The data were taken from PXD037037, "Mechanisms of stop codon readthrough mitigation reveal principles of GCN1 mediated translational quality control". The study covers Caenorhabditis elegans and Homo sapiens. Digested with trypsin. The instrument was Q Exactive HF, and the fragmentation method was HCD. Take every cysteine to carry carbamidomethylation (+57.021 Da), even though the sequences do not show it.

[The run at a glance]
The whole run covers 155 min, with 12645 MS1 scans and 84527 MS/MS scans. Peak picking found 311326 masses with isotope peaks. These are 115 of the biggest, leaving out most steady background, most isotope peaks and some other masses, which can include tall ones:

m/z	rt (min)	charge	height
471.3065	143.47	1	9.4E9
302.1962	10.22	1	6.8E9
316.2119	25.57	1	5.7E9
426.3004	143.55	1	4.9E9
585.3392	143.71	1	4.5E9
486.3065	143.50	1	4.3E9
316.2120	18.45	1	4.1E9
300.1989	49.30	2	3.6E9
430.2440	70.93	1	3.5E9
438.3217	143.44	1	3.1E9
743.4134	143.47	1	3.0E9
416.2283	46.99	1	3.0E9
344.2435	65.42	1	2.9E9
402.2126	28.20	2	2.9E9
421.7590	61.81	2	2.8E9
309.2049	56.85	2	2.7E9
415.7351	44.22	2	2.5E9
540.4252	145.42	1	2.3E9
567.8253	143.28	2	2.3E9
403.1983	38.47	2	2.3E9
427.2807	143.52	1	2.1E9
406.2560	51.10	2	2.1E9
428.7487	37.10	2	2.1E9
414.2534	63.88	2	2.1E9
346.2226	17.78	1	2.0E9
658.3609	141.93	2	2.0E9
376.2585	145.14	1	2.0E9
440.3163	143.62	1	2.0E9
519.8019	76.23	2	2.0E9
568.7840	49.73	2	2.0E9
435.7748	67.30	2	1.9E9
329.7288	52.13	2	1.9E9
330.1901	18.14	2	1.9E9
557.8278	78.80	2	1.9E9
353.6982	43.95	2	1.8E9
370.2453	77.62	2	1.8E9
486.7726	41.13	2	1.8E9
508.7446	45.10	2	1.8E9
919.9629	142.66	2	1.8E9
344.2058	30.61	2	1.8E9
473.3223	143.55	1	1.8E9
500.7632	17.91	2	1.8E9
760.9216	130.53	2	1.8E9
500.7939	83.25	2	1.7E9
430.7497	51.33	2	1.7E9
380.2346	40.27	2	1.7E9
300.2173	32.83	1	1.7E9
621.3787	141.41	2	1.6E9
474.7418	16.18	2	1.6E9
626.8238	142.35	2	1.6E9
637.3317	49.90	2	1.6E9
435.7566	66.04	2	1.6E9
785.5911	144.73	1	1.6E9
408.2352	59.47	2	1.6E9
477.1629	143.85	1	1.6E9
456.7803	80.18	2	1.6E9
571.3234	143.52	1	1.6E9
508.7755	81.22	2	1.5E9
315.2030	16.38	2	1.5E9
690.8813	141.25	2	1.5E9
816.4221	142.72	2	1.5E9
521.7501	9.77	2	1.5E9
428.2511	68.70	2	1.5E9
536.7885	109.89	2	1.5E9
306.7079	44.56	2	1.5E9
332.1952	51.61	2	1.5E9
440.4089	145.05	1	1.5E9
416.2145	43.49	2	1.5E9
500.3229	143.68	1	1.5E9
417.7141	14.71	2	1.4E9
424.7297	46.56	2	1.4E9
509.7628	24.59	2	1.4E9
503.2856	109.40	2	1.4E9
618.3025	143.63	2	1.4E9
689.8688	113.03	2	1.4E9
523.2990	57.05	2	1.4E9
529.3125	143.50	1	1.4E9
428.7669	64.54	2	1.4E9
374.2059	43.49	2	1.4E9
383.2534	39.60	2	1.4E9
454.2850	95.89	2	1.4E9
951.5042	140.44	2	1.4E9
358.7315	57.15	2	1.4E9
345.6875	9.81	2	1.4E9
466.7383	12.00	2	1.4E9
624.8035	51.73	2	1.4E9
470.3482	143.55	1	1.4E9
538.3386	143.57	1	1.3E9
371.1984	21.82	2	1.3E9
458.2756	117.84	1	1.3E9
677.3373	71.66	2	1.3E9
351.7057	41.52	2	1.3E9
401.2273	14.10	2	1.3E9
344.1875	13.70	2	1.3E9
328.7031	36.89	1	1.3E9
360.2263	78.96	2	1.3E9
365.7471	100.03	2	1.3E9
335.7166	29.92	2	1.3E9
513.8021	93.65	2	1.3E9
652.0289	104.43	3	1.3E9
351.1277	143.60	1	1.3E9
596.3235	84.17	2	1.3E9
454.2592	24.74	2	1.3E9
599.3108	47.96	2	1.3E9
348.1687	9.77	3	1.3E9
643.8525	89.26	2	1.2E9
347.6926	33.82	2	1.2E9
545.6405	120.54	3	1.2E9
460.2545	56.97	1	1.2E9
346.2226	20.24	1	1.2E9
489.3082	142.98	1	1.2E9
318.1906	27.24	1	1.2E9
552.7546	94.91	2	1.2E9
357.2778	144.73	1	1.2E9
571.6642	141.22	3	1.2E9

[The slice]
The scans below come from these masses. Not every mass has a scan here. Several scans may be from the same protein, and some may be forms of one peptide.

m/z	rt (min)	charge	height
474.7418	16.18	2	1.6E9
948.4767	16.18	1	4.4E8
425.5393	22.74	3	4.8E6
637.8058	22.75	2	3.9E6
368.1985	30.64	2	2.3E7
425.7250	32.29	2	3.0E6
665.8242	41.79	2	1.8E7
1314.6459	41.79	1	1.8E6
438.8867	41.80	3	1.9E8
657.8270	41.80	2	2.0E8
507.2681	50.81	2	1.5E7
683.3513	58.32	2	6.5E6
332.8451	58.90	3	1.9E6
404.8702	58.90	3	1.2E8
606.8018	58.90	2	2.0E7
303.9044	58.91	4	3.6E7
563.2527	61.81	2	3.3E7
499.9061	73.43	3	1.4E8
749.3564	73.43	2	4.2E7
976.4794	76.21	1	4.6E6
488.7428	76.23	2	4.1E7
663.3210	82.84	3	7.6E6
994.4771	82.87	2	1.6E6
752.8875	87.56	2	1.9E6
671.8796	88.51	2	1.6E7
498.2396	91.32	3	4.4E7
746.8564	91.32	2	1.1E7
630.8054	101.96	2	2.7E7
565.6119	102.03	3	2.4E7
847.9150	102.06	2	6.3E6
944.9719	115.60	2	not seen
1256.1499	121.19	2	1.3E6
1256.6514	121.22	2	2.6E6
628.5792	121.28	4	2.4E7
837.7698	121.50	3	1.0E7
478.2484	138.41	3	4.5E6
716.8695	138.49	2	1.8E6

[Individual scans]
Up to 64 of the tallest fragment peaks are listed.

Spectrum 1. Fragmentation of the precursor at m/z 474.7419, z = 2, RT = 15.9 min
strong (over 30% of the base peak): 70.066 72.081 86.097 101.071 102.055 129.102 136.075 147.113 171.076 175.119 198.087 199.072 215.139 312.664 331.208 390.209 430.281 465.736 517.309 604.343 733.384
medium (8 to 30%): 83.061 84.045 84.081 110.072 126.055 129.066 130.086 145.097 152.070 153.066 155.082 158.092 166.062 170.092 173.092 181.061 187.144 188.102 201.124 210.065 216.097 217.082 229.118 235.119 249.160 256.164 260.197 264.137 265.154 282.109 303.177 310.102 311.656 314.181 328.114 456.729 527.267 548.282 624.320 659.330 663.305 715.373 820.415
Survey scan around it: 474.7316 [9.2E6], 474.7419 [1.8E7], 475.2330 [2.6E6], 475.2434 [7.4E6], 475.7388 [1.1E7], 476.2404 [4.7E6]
Leading candidate: QSESSVGVR
Confidence: 99%
Alternatives: -
From: Large ribosomal subunit protein mL43 (mrpl-34, O02220)
Identified fragments:
175.12 → y1
331.21 → y3
430.28 → y4
517.31 → y5
604.34 → y6
733.38 → y7
820.42 → y8
216.10 → b2
158.09 → y1-NH3
314.18 → y3-NH3
715.37 → y7-H2O
198.09 → b2-H2O
199.07 → b2-NH3
328.11 → b3-NH3
101.07 → a1
188.10 → a2
465.74 → precursor-H2O++
217.08 → int SE
256.16 → int VGV
72.08 → imm(V)
84.05 → imm(E-H2O)
102.06 → imm(E)

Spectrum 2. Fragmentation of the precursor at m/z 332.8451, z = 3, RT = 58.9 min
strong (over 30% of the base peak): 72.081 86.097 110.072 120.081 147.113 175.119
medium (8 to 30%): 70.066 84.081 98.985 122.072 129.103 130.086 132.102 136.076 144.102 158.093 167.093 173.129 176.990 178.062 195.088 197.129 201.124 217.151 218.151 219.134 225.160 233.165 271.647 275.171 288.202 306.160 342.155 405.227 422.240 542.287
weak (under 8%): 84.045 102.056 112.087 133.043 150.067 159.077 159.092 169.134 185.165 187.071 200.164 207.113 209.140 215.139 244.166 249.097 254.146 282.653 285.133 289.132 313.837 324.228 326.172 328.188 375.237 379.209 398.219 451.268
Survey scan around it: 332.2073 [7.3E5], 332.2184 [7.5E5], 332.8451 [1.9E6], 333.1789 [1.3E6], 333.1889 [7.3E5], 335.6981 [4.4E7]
Leading candidate: GHFLHVMR
Confidence: 99%
Alternatives: -
From: NADH dehydrogenase [ubiquinone] 1 alpha subcomplex subunit 10, mitochondrial (nuo-4, Q21233)
Identified fragments:
175.12 → y1
306.16 → y2
405.23 → y3
542.29 → y4
271.65 → y4++
328.19 → y5++
313.84 → y7+++
195.09 → b2
342.16 → b3
158.09 → y1-NH3
289.13 → y2-NH3
167.09 → a2
285.13 → int HF
398.22 → int HFL
72.08 → imm(V)
86.10 → imm(L/I)
110.07 → imm(H)
112.09 → imm(R-NH3)
120.08 → imm(F)

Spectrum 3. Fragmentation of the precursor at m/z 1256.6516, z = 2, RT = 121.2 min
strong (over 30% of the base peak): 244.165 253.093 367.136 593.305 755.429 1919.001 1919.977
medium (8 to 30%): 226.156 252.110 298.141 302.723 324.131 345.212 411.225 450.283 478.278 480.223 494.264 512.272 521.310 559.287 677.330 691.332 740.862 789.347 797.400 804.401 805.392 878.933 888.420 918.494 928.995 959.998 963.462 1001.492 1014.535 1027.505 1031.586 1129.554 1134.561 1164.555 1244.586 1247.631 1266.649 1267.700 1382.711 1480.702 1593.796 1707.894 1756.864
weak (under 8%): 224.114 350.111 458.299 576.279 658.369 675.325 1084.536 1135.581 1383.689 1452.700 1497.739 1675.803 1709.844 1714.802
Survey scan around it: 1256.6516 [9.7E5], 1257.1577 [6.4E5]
Leading candidate: LLNHDPNPIDDHVIYPAELTPK with an M+1 precursor
Confidence: 99%
Alternatives: -
From: Histidine phosphatase family protein (acp-6, Q9GUF2)
Identified fragments:
244.17 → y2
345.21 → y3
458.30 → y4
658.37 → y6
755.43 → y7
918.49 → y8
1031.59 → y9
1267.70 → y11
1382.71 → y12
1497.74 → y13
1707.89 → y15
1919.00 → y17
960.00 → y17++
478.28 → b4
593.31 → b5
804.40 → b7
1014.54 → b9
1129.55 → b10
1244.59 → b11
691.33 → b12++
1480.70 → b13
740.86 → b13++
1593.80 → b14
797.40 → b14++
1756.86 → b15
878.93 → b15++
1027.51 → b18++
1134.56 → b20++
226.16 → y2-H2O
576.28 → b5-NH3
450.28 → a4
1247.63 → precursor-NH3++
224.11 → int NH-CO
252.11 → int NH
253.09 → int HD
298.14 → int PAE
367.14 → int NHD
411.23 → int PAEL
480.22 → int LNHD
512.27 → int PAELT

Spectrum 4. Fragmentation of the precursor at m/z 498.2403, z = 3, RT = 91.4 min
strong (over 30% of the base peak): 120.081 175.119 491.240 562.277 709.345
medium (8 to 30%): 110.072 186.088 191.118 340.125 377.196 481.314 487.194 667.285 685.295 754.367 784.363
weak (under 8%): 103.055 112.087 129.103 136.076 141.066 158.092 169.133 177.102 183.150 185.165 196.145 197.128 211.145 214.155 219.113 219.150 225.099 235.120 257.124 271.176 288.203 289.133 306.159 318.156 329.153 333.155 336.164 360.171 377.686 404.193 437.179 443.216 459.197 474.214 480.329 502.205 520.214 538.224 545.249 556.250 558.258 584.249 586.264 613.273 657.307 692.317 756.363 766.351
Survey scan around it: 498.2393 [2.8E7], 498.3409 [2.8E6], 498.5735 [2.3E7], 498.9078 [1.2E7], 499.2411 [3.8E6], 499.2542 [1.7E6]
Leading candidate: TPHSDFVFANAMR
Confidence: 99%
Alternatives: -
From: NADH dehydrogenase [ubiquinone] 1 alpha subcomplex subunit 10, mitochondrial (nuo-4, Q21233)
Identified fragments:
175.12 → y1
306.16 → y2
377.20 → y3
491.24 → y4
562.28 → y5
709.35 → y6
336.16 → b3
538.22 → b5
685.30 → b6
784.36 → b7
158.09 → y1-NH3
289.13 → y2-NH3
360.17 → y3-NH3
474.21 → y4-NH3
545.25 → y5-NH3
692.32 → y6-NH3
318.16 → b3-H2O
520.21 → b5-H2O
667.29 → b6-H2O
766.35 → b7-H2O
756.36 → a7
186.09 → int AN
191.12 → int FA-CO
219.11 → int FA
225.10 → int HS
235.12 → int PH
257.12 → int ANA
333.16 → int FAN
340.13 → int HSD
404.19 → int FANA
437.18 → int PHSD
487.19 → int HSDF
584.25 → int PHSDF
110.07 → imm(H)
112.09 → imm(R-NH3)
120.08 → imm(F)

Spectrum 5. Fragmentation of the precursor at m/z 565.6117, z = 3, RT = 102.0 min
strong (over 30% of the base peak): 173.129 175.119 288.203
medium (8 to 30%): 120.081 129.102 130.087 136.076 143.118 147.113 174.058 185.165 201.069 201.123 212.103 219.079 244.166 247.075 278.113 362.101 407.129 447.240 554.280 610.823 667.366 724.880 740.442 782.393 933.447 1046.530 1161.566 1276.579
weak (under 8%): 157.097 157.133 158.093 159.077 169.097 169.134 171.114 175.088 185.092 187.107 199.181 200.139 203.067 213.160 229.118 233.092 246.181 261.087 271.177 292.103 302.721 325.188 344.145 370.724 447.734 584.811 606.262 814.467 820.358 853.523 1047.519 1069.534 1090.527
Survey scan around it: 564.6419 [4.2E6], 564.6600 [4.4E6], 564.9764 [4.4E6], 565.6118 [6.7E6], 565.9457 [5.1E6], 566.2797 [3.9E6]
Leading candidate: MDDILVDRYGNDLR
Confidence: 99%
Alternatives: -
From: NADH dehydrogenase [ubiquinone] 1 alpha subcomplex subunit 10, mitochondrial (nuo-4, Q21233)
Identified fragments:
175.12 → y1
288.20 → y2
554.28 → y9++
610.82 → y10++
667.37 → y11++
724.88 → y12++
782.39 → y13++
247.08 → b2
362.10 → b3
158.09 → y1-NH3
271.18 → y2-NH3
1090.53 → y9-NH3
219.08 → a2
185.17 → int LV-CO
201.12 → int DI-CO
213.16 → int LV
229.12 → int DI
344.15 → int DDI
136.08 → imm(Y)

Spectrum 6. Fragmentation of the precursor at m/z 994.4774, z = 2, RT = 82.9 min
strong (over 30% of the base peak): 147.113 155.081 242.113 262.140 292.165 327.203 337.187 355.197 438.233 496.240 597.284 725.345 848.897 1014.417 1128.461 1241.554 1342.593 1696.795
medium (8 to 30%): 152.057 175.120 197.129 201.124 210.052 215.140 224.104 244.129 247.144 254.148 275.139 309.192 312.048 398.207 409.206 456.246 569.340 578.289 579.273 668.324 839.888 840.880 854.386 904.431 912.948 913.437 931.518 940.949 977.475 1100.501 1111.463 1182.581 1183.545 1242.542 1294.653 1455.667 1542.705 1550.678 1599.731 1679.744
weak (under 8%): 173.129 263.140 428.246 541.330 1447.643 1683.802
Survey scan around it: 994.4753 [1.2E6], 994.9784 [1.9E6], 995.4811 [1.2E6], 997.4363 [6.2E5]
Leading candidate: YKPGSITINCEGATSFDK
Confidence: 99%
Alternatives: -
From: Probable sodium/potassium-transporting ATPase subunit beta-3 (nkb-3, Q9XUY5)
Identified fragments:
147.11 → y1
262.14 → y2
409.21 → y3
496.24 → y4
597.28 → y5
668.32 → y6
725.35 → y7
854.39 → y8
1014.42 → y9
1128.46 → y10
1241.55 → y11
1342.59 → y12
1455.67 → y13
1542.71 → y14
1599.73 → y15
1696.80 → y16
848.90 → y16++
912.95 → y17++
292.17 → b2
244.13 → y2-H2O
579.27 → y5-H2O
1679.74 → y16-NH3
839.89 → y16-H2O++
904.43 → y17-NH3++
275.14 → b2-NH3
155.08 → int PG
173.13 → int SI-CO
197.13 → int IT-H2O
201.12 → int SI
215.14 → int IT
224.10 → int PGS-H2O
242.11 → int PGS
355.20 → int PGSI
456.25 → int PGSIT

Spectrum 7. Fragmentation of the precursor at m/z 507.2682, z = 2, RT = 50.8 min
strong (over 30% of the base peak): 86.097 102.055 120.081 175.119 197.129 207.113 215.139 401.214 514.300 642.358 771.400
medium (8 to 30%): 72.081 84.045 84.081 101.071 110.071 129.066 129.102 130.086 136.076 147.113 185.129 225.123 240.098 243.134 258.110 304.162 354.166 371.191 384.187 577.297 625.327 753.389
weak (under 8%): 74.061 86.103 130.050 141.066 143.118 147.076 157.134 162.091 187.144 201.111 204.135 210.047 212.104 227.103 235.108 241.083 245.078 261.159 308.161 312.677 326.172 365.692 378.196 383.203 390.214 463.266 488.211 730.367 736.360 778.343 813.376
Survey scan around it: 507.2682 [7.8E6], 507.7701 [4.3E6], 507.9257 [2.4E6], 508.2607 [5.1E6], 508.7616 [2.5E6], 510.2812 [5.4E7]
Leading candidate: ELEQLPER
Confidence: 99%
Alternatives: -
From: DUF389 domain membrane protein (CELE_K06A5.2, O44551)
Identified fragments:
175.12 → y1
304.16 → y2
401.21 → y3
514.30 → y4
642.36 → y5
771.40 → y6
243.13 → b2
383.20 → y3-H2O
384.19 → y3-NH3
625.33 → y5-NH3
312.68 → y5-H2O++
753.39 → y6-H2O
225.12 → b2-H2O
354.17 → b3-H2O
102.06 → a1
215.14 → a2
227.10 → int PE
240.10 → int EQ-H2O
258.11 → int EQ
371.19 → int LEQ
84.05 → imm(E-H2O)
86.10 → imm(L/I)
101.07 → imm(Q)

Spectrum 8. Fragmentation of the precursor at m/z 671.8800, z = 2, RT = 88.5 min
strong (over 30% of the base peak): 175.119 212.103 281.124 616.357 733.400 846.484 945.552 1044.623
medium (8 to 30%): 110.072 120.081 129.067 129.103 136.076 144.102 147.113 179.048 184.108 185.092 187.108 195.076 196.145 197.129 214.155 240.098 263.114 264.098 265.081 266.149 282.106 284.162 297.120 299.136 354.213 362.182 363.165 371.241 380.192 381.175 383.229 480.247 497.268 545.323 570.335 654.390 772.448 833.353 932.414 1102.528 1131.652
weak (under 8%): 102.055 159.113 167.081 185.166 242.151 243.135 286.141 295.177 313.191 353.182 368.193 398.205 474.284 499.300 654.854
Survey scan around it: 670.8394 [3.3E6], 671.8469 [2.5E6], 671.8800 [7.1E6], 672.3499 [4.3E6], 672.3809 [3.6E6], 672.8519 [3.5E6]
Leading candidate: NPSVVIYAQPVR
Confidence: 99%
Alternatives: -
From: Large ribosomal subunit protein mL43 (mrpl-34, O02220)
Identified fragments:
175.12 → y1
371.24 → y3
499.30 → y4
570.34 → y5
733.40 → y6
846.48 → y7
945.55 → y8
1044.62 → y9
1131.65 → y10
212.10 → b2
299.14 → b3
398.21 → b4
497.27 → b5
354.21 → y3-NH3
195.08 → b2-NH3
281.12 → b3-H2O
282.11 → b3-NH3
380.19 → b4-H2O
381.18 → b4-NH3
480.25 → b5-NH3
184.11 → a2
159.11 → int SV-CO
167.08 → int PS-H2O
185.09 → int PS
187.11 → int SV
197.13 → int PV
266.15 → int PSV-H2O
284.16 → int PSV
363.17 → int YAQ
383.23 → int PSVV
136.08 → imm(Y)

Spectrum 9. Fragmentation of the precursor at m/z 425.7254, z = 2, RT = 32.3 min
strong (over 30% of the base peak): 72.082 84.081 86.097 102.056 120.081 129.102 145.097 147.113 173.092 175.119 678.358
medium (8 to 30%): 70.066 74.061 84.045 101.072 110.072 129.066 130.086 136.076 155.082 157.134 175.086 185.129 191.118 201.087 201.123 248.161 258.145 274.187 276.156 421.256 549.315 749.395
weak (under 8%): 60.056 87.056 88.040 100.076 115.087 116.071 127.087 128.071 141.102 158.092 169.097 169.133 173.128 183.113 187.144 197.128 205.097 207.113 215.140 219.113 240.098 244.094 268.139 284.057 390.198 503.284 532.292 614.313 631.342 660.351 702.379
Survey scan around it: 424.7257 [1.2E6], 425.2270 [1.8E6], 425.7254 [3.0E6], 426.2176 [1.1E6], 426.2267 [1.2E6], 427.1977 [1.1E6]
Leading candidate: no peptide assigned

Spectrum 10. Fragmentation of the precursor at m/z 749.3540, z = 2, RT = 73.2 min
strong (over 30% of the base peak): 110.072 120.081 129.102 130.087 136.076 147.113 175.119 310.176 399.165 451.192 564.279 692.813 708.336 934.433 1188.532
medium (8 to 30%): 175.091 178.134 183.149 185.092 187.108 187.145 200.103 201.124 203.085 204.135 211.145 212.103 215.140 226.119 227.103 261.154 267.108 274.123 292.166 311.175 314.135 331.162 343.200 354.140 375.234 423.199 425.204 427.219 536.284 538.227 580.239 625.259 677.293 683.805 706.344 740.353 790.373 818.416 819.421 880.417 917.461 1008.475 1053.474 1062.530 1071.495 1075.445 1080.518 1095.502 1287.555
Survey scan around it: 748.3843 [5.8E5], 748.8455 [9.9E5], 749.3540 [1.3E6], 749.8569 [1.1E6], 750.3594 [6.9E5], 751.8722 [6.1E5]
Leading candidate: LPSEHPEPWDYK
Confidence: 99%
Alternatives: -
From: NADH dehydrogenase [ubiquinone] 1 alpha subcomplex subunit 10, mitochondrial (nuo-4, Q21233)
Identified fragments:
147.11 → y1
310.18 → y2
425.20 → y3
708.34 → y5
934.43 → y7
1071.50 → y8
1287.56 → y10
692.81 → y11++
211.15 → b2
427.22 → b4
564.28 → b5
790.37 → b7
1188.53 → b10
129.10 → y1-H2O
130.09 → y1-NH3
292.17 → y2-H2O
1053.47 → y8-H2O
683.81 → y11-H2O++
183.15 → a2
536.28 → a5
740.35 → precursor-H2O++
185.09 → int PS
227.10 → int PE
267.11 → int EH
314.14 → int PSE
354.14 → int SEH
399.17 → int PWD
451.19 → int PSEH
625.26 → int PEPWD
677.29 → int PSEHPE
110.07 → imm(H)
136.08 → imm(Y)

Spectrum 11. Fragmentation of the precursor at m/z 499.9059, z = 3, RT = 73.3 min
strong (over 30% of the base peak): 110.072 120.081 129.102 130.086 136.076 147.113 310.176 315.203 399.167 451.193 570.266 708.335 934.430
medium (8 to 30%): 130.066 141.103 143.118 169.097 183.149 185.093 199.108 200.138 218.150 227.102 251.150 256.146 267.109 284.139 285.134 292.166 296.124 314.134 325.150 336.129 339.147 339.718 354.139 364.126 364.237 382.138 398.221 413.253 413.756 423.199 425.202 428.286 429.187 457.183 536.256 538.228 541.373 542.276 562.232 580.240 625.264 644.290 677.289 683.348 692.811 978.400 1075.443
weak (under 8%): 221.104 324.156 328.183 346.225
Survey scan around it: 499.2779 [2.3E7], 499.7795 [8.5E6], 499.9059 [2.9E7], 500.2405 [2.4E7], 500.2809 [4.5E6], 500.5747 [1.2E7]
Same neutral mass as scan 10, in a different charge state and at about the same time. The peaks in common include scan 10's y1, y2, y3, y5, y7 and y11++.
Leading candidate: LPSEHPEPWDYK
Confidence: 99%
Alternatives: -
From: NADH dehydrogenase [ubiquinone] 1 alpha subcomplex subunit 10, mitochondrial (nuo-4, Q21233)
Identified fragments:
147.11 → y1
310.18 → y2
425.20 → y3
708.34 → y5
934.43 → y7
644.29 → y10++
692.81 → y11++
129.10 → y1-H2O
130.09 → y1-NH3
292.17 → y2-H2O
183.15 → a2
296.12 → int PSE-H2O
314.13 → int PSE
324.16 → int PEP
336.13 → int SEH-H2O
354.14 → int SEH
399.17 → int PWD
451.19 → int PSEH
562.23 → int PWDY
625.26 → int PEPWD
677.29 → int PSEHPE
110.07 → imm(H)
136.08 → imm(Y)
Another precursor seems to contribute: GDFHLLPAK, 2+, precursor 499.28. Ions: y2 218.15, y3 315.20, y4 428.29, b4 457.18, y5 541.37, b5 570.27, b6 683.35

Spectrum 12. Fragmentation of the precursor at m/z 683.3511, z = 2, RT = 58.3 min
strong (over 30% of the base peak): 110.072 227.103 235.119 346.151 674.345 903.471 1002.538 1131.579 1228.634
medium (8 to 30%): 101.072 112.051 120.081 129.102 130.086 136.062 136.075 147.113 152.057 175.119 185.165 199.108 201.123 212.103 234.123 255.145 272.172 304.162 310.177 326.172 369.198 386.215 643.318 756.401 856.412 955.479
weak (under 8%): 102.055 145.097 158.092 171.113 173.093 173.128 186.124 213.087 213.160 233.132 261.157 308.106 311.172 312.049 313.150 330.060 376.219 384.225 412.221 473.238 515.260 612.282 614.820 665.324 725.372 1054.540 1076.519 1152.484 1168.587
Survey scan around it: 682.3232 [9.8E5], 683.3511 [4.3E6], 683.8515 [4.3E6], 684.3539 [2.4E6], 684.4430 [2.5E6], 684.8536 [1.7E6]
Leading candidate: HPEVFLQENPR
Confidence: 99%
Alternatives: -
From: Histidine phosphatase family protein (acp-6, Q9GUF2)
Identified fragments:
175.12 → y1
272.17 → y2
386.22 → y3
515.26 → y4
643.32 → y5
756.40 → y6
903.47 → y7
1002.54 → y8
1131.58 → y9
1228.63 → y10
614.82 → y10++
235.12 → b2
158.09 → y1-NH3
255.15 → y2-NH3
346.15 → b3-H2O
1076.52 → b9-H2O
674.35 → precursor-H2O++
212.10 → int NP
227.10 → int PE
326.17 → int PEV
473.24 → int PEVF
101.07 → imm(Q)
102.06 → imm(E)
110.07 → imm(H)
120.08 → imm(F)
Another precursor seems to contribute: TPNVVMIQDGHR, 2+, precursor 683.85. Ions: b2 199.11, b3 313.15, y3 369.20, b4 412.22, y5 612.28, y6 725.37, y7 856.41, y8 955.48, y10 1168.59

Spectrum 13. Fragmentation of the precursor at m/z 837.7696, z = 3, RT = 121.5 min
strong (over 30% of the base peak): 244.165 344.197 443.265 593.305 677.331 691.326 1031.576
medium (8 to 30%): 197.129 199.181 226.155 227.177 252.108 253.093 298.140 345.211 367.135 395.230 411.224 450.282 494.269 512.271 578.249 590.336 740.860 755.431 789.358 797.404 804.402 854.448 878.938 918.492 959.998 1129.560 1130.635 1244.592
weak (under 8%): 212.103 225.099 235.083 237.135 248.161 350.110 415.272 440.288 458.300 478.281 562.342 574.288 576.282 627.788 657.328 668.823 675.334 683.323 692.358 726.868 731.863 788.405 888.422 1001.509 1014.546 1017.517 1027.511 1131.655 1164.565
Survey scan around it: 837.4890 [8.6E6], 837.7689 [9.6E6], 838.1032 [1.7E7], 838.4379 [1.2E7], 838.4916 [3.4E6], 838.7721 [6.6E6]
Leading candidate: LLNHDPNPIDDHVIYPAELTPK
Confidence: 99%
Alternatives: -
From: Histidine phosphatase family protein (acp-6, Q9GUF2)
Identified fragments:
244.17 → y2
345.21 → y3
458.30 → y4
755.43 → y7
918.49 → y8
1031.58 → y9
1130.64 → y10
854.45 → y15++
960.00 → y17++
1017.52 → y18++
227.18 → b2
478.28 → b4
593.31 → b5
804.40 → b7
1014.55 → b9
1129.56 → b10
1244.59 → b11
691.33 → b12++
740.86 → b13++
797.40 → b14++
878.94 → b15++
1027.51 → b18++
226.16 → y2-H2O
440.29 → y4-H2O
576.28 → b5-NH3
731.86 → b13-H2O++
788.41 → b14-H2O++
199.18 → a2
450.28 → a4
212.10 → int PN
225.10 → int HD-CO
237.14 → int HV
252.11 → int NH
253.09 → int HD
298.14 → int PAE
367.14 → int NHD
411.22 → int PAEL
512.27 → int PAELT

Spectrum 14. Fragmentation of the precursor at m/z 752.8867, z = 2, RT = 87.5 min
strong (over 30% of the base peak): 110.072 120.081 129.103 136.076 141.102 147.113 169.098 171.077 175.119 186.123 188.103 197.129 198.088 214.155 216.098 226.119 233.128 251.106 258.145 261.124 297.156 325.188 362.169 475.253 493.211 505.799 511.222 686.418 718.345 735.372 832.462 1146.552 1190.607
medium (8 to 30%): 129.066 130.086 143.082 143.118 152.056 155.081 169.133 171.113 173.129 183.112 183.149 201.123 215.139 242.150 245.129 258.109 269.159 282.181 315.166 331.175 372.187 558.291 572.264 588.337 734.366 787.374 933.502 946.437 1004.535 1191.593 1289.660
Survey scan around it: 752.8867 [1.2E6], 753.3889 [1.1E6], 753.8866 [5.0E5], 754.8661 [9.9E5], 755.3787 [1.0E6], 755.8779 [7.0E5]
Leading candidate: NTVGEATPFLAEQK
Confidence: 99%
Alternatives: -
From: Transmembrane protein (CELE_T02E1.6, O02291)
Identified fragments:
147.11 → y1
475.25 → y4
588.34 → y5
832.46 → y7
933.50 → y8
1004.54 → y9
1190.61 → y11
1289.66 → y12
216.10 → b2
315.17 → b3
372.19 → b4
572.26 → b6
129.10 → y1-H2O
130.09 → y1-NH3
258.15 → y2-NH3
558.29 → y10-H2O++
198.09 → b2-H2O
297.16 → b3-H2O
188.10 → a2
258.11 → int GEA
120.08 → imm(F)

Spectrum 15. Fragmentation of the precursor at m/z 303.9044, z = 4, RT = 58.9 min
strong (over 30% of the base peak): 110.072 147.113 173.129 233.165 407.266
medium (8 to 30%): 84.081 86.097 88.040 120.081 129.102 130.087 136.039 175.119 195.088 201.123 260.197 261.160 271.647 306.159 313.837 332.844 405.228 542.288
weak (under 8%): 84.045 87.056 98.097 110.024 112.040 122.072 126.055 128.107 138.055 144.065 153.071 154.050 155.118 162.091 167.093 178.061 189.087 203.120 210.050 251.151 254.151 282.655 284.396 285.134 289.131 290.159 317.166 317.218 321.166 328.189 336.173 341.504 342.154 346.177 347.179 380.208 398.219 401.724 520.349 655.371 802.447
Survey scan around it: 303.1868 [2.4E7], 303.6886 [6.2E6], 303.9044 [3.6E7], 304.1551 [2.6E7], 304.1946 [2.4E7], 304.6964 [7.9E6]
Relative to scan 2, the neutral mass is about 216.08 Da heavier. The two peak together, so the shorter may have broken off the longer in the ion source. Recurring here: scan 2's y1, y2, y3, y4, y4++, y5++ and y7+++.
Leading candidate: DTGHFLHVMR
Confidence: 99%
Alternatives: -
From: NADH dehydrogenase [ubiquinone] 1 alpha subcomplex subunit 10, mitochondrial (nuo-4, Q21233)
Identified fragments:
175.12 → y1
306.16 → y2
405.23 → y3
203.12 → y3++
542.29 → y4
271.65 → y4++
655.37 → y5
328.19 → y5++
802.45 → y6
401.72 → y6++
313.84 → y7+++
332.84 → y8+++
289.13 → y2-NH3
88.04 → a1
189.09 → a2
342.15 → int GHF
398.22 → int HFL
86.10 → imm(L/I)
110.07 → imm(H)
120.08 → imm(F)

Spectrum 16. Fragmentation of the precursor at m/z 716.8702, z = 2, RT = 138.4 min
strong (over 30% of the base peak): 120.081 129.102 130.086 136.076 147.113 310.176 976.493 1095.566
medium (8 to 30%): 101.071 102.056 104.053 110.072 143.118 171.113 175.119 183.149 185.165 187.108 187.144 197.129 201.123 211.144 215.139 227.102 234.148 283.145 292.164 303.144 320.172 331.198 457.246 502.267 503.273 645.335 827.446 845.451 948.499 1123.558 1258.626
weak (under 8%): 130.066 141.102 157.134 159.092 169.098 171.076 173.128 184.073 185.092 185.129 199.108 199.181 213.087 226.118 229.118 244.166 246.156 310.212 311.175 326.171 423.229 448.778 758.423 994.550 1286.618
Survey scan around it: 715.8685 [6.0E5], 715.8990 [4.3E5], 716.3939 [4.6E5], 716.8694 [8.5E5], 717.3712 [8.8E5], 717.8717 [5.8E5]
Leading candidate: YRLPDISMFYK
Confidence: 99%
Alternatives: -
From: NADH dehydrogenase [ubiquinone] 1 alpha subcomplex subunit 10, mitochondrial (nuo-4, Q21233)
Identified fragments:
147.11 → y1
310.18 → y2
457.25 → y3
320.17 → b2
645.34 → b5
758.42 → b6
845.45 → b7
423.23 → b7++
976.49 → b8
1123.56 → b9
1286.62 → b10
129.10 → y1-H2O
130.09 → y1-NH3
292.16 → y2-H2O
303.14 → b2-NH3
827.45 → b7-H2O
948.50 → a8
1095.57 → a9
1258.63 → a10
173.13 → int IS-CO
183.15 → int LP-CO
185.09 → int PD-CO
201.12 → int IS
211.14 → int LP
213.09 → int PD
229.12 → int DI
326.17 → int LPD
104.05 → imm(M)
120.08 → imm(F)
136.08 → imm(Y)

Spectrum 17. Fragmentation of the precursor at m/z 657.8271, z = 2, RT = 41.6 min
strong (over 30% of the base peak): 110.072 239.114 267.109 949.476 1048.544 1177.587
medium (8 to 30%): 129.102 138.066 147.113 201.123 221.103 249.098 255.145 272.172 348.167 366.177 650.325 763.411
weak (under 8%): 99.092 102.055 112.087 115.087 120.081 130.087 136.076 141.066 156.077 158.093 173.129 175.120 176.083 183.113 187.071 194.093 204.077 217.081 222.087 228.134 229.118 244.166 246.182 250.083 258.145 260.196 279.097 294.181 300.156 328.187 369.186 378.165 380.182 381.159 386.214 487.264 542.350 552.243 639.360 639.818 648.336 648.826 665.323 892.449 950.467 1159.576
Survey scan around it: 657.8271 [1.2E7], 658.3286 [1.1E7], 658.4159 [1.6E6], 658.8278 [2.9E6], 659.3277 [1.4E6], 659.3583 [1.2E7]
Leading candidate: HEVGELYTNPR
Confidence: 99%
Alternatives: -
From: NADH dehydrogenase [ubiquinone] 1 alpha subcomplex subunit 10, mitochondrial (nuo-4, Q21233)
Identified fragments:
175.12 → y1
272.17 → y2
386.21 → y3
487.26 → y4
650.33 → y5
763.41 → y6
892.45 → y7
949.48 → y8
1048.54 → y9
1177.59 → y10
267.11 → b2
366.18 → b3
552.24 → b5
665.32 → b6
158.09 → y1-NH3
255.15 → y2-NH3
369.19 → y3-NH3
1159.58 → y10-H2O
249.10 → b2-H2O
348.17 → b3-H2O
239.11 → a2
648.83 → precursor-H2O++
187.07 → int GE
201.12 → int EV-CO
229.12 → int EV
300.16 → int GEL
102.06 → imm(E)
110.07 → imm(H)
112.09 → imm(R-NH3)
136.08 → imm(Y)

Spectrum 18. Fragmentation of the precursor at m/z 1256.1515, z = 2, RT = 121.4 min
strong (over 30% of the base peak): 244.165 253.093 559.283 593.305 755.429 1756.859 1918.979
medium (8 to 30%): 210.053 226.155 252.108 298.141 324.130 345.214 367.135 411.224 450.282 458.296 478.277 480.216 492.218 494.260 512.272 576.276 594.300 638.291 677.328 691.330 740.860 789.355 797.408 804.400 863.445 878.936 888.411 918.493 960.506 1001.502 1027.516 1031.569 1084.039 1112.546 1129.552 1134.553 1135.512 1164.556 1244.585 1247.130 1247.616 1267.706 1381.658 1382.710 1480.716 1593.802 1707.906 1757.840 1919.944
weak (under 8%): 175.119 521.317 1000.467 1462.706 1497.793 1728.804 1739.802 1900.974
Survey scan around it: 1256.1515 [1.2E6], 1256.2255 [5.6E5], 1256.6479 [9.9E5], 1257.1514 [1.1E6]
Same neutral mass as scan 13, in a different charge state and at about the same time. Shared peaks include that scan's b15++, b18++, y2, y3, y4, y7, y8 and y9.
Leading candidate: LLNHDPNPIDDHVIYPAELTPK
Confidence: 99%
Alternatives: -
From: Histidine phosphatase family protein (acp-6, Q9GUF2)
Identified fragments:
244.17 → y2
345.21 → y3
458.30 → y4
755.43 → y7
918.49 → y8
1031.57 → y9
1267.71 → y11
1382.71 → y12
1707.91 → y15
1918.98 → y17
478.28 → b4
593.31 → b5
804.40 → b7
1129.55 → b10
1244.59 → b11
1381.66 → b12
691.33 → b12++
1480.72 → b13
740.86 → b13++
1593.80 → b14
797.41 → b14++
1756.86 → b15
878.94 → b15++
1027.52 → b18++
1084.04 → b19++
1134.55 → b20++
226.16 → y2-H2O
1900.97 → y17-H2O
576.28 → b5-NH3
1112.55 → b10-NH3
1462.71 → b13-H2O
450.28 → a4
1247.13 → precursor-H2O++
1247.62 → precursor-NH3++
252.11 → int NH
253.09 → int HD
298.14 → int PAE
367.14 → int NHD
411.22 → int PAEL
512.27 → int PAELT
677.33 → int PIDDHV

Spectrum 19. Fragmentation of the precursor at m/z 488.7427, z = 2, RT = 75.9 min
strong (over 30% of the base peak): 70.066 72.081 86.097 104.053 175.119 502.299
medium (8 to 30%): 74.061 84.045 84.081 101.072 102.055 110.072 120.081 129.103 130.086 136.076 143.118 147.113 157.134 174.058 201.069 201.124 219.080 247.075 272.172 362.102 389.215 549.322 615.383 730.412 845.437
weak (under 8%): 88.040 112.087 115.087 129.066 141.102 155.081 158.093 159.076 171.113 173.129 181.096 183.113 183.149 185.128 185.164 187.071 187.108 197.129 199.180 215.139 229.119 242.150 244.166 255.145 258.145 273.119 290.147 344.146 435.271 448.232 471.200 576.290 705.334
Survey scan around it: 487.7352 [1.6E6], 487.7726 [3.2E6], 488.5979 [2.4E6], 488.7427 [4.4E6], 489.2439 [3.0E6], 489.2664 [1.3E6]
Compared with scan 5, this peptide measures about 718.34 Da lighter. Shared peaks include scan 5's b2, b3 and y1.
Leading candidate: MDDILVDR
Confidence: 99%
Alternatives: -
From: NADH dehydrogenase [ubiquinone] 1 alpha subcomplex subunit 10, mitochondrial (nuo-4, Q21233)
Identified fragments:
175.12 → y1
290.15 → y2
389.22 → y3
502.30 → y4
615.38 → y5
730.41 → y6
845.44 → y7
247.08 → b2
362.10 → b3
158.09 → y1-NH3
273.12 → y2-NH3
219.08 → a2
201.12 → int DI-CO
229.12 → int DI
344.15 → int DDI
72.08 → imm(V)
86.10 → imm(L/I)
88.04 → imm(D)
104.05 → imm(M)
112.09 → imm(R-NH3)

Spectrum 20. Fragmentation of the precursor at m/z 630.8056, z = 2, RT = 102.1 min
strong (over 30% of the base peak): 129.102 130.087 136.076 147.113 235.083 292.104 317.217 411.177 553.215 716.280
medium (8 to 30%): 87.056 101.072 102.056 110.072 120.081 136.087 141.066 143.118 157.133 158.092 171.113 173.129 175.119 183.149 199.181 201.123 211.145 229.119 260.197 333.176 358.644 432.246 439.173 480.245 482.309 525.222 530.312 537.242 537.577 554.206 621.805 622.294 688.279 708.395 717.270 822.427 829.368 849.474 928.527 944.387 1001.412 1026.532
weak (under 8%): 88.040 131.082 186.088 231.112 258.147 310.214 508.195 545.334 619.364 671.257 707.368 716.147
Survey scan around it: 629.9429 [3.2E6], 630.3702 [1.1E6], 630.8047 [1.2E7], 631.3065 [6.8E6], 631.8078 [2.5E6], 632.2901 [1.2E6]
Leading candidate: HN(-17.03)GFNYIDGLK
Confidence: 75%
Alternatives: -
From: NADH dehydrogenase [ubiquinone] 1 alpha subcomplex subunit 10, mitochondrial (nuo-4, Q21233), if the peptide is right
Identified fragments:
147.11 → y1
260.20 → y2
317.22 → y3
432.25 → y4
545.33 → y5
708.40 → y6
1026.53 → y9
235.08 → b2
292.10 → b3
439.17 → b4
553.22 → b5
716.28 → b6
358.64 → b6++
829.37 → b7
944.39 → b8
1001.41 → b9
129.10 → y1-H2O
130.09 → y1-NH3
411.18 → a4
525.22 → a5
621.81 → precursor-H2O++
622.29 → precursor-NH3++
143.12 → int GL-CO
171.11 → int GL
201.12 → int ID-CO
229.12 → int ID
87.06 → imm(N)
88.04 → imm(D)
110.07 → imm(H)
120.08 → imm(F)
136.08 → imm(Y)

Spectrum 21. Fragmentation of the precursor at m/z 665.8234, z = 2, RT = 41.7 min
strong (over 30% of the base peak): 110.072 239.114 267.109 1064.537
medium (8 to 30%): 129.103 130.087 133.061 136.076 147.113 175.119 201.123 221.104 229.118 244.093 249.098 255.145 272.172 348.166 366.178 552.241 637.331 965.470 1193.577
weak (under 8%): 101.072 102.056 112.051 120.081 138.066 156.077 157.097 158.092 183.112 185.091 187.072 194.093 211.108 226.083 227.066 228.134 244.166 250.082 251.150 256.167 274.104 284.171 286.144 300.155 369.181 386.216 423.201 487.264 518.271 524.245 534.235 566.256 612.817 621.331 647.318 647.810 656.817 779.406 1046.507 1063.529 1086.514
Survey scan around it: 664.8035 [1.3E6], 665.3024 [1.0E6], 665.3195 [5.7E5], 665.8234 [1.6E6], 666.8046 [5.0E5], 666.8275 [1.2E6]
Leading candidate: unknown

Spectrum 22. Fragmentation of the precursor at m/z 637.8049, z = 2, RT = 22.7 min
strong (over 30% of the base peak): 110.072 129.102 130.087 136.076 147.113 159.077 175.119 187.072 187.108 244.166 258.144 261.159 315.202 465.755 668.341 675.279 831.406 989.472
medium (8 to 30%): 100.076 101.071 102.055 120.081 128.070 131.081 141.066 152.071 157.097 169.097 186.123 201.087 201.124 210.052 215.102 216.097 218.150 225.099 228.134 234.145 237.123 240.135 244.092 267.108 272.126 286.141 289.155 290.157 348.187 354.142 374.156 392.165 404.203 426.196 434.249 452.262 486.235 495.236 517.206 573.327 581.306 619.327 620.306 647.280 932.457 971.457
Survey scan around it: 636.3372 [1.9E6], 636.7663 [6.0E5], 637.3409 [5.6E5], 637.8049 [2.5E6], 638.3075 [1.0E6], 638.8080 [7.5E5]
Leading candidate: ADVGTYSEHPAK
Confidence: 99%
Alternatives: -
From: Periplasmic protein (CELE_E04F6.9, Q19064)
Identified fragments:
147.11 → y1
218.15 → y2
315.20 → y3
452.26 → y4
581.31 → y5
668.34 → y6
831.41 → y7
932.46 → y8
989.47 → y9
495.24 → y9++
187.07 → b2
286.14 → b3
129.10 → y1-H2O
130.09 → y1-NH3
201.12 → y2-NH3
434.25 → y4-H2O
971.46 → y9-H2O
486.24 → y9-H2O++
426.20 → b5-H2O
159.08 → a2
258.14 → a3
157.10 → int VG
169.10 → int PA
187.11 → int DV-CO
215.10 → int DV
267.11 → int EH
272.13 → int DVG
354.14 → int SEH
517.21 → int YSEH
102.06 → imm(E)
110.07 → imm(H)
136.08 → imm(Y)

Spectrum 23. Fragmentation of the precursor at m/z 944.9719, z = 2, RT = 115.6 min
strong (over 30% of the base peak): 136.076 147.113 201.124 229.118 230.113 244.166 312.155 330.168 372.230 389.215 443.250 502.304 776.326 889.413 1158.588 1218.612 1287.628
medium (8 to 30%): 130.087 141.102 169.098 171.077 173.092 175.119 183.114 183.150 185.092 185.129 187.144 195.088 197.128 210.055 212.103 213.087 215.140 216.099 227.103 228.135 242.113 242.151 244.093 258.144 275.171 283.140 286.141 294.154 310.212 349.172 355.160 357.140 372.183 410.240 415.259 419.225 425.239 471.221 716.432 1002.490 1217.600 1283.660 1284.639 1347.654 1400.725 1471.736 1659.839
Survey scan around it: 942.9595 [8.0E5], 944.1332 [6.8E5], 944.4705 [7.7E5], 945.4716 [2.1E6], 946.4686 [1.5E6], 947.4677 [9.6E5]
Leading candidate: TQSTAIEGVLLCEDGPAK
Confidence: 98%
Alternatives: -
From: Transthyretin-like family protein (ttr-7, Q7YZH4)
Identified fragments:
147.11 → y1
372.23 → y4
776.33 → y7
889.41 → y8
1002.49 → y9
1158.59 → y11
1287.63 → y12
1400.73 → y13
1471.74 → y14
1659.84 → y16
230.11 → b2
130.09 → y1-NH3
201.12 → y2-NH3
212.10 → b2-H2O
213.09 → b2-NH3
471.22 → b5-H2O
286.14 → int EGV

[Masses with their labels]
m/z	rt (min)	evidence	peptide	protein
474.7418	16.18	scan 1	QSESSVGVR	mrpl-34
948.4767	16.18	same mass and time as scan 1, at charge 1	QSESSVGVR	mrpl-34
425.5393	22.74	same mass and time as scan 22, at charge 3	ADVGTYSEHPAK	Periplasmic protein (Q19064)
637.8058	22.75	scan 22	ADVGTYSEHPAK	Periplasmic protein (Q19064)
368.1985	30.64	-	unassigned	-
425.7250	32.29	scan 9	unassigned	-
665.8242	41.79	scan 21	unassigned	-
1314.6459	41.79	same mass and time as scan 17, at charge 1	HEVGELYTNPR	nuo-4
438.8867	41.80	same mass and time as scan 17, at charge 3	HEVGELYTNPR	nuo-4
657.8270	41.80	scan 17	HEVGELYTNPR	nuo-4
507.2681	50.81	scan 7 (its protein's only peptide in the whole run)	ELEQLPER	DUF389 domain membrane protein (O44551) (rests on one peptide)
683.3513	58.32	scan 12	HPEVFLQENPR	acp-6
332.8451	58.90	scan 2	GHFLHVMR	nuo-4
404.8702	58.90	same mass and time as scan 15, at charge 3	DTGHFLHVMR	nuo-4
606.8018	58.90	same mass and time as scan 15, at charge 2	DTGHFLHVMR	nuo-4
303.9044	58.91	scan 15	DTGHFLHVMR	nuo-4
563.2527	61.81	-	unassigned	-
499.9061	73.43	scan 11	LPSEHPEPWDYK	nuo-4
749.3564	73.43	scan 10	LPSEHPEPWDYK	nuo-4
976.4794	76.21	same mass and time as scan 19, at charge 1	MDDILVDR	nuo-4
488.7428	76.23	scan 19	MDDILVDR	nuo-4
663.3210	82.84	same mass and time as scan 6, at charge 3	YKPGSITINCEGATSFDK	nkb-3
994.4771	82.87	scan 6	YKPGSITINCEGATSFDK	nkb-3
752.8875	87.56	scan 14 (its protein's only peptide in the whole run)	NTVGEATPFLAEQK	Transmembrane protein (O02291) (rests on one peptide)
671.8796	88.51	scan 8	NPSVVIYAQPVR	mrpl-34
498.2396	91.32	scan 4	TPHSDFVFANAMR	nuo-4
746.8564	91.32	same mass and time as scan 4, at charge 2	TPHSDFVFANAMR	nuo-4
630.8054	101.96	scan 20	HN(-17.03)GFNYIDGLK (uncertain)	nuo-4, if the peptide is right
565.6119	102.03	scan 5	MDDILVDRYGNDLR	nuo-4
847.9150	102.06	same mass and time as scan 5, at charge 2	MDDILVDRYGNDLR	nuo-4
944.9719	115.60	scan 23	TQSTAIEGVLLCEDGPAK	ttr-7
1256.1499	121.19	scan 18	LLNHDPNPIDDHVIYPAELTPK	acp-6
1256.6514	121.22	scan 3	LLNHDPNPIDDHVIYPAELTPK with an M+1 precursor	acp-6
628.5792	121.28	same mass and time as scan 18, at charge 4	LLNHDPNPIDDHVIYPAELTPK	acp-6
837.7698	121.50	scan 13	LLNHDPNPIDDHVIYPAELTPK	acp-6
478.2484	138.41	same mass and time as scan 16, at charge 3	YRLPDISMFYK	nuo-4
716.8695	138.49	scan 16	YRLPDISMFYK	nuo-4

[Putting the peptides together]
- Scans 1 and 8: 2 peptides of Large ribosomal subunit protein mL43 (mrpl-34, O02220). These scans cover residues 55-63 and 77-88 of its 189 residues.
- Scans 2, 4, 5, 10, 11, 15, 16, 17 and 19: 8 peptides of NADH dehydrogenase [ubiquinone] 1 alpha subcomplex subunit 10, mitochondrial (nuo-4, Q21233). These scans cover residues 39-50, 106-119, 129-139, 180-192 and 344-364 of its 436 residues. Scan 20 may belong here too.
- Scans 3, 12, 13 and 18: 2 peptides of Histidine phosphatase family protein (acp-6, Q9GUF2). These scans cover residues 43-53 and 325-346 of its 381 residues.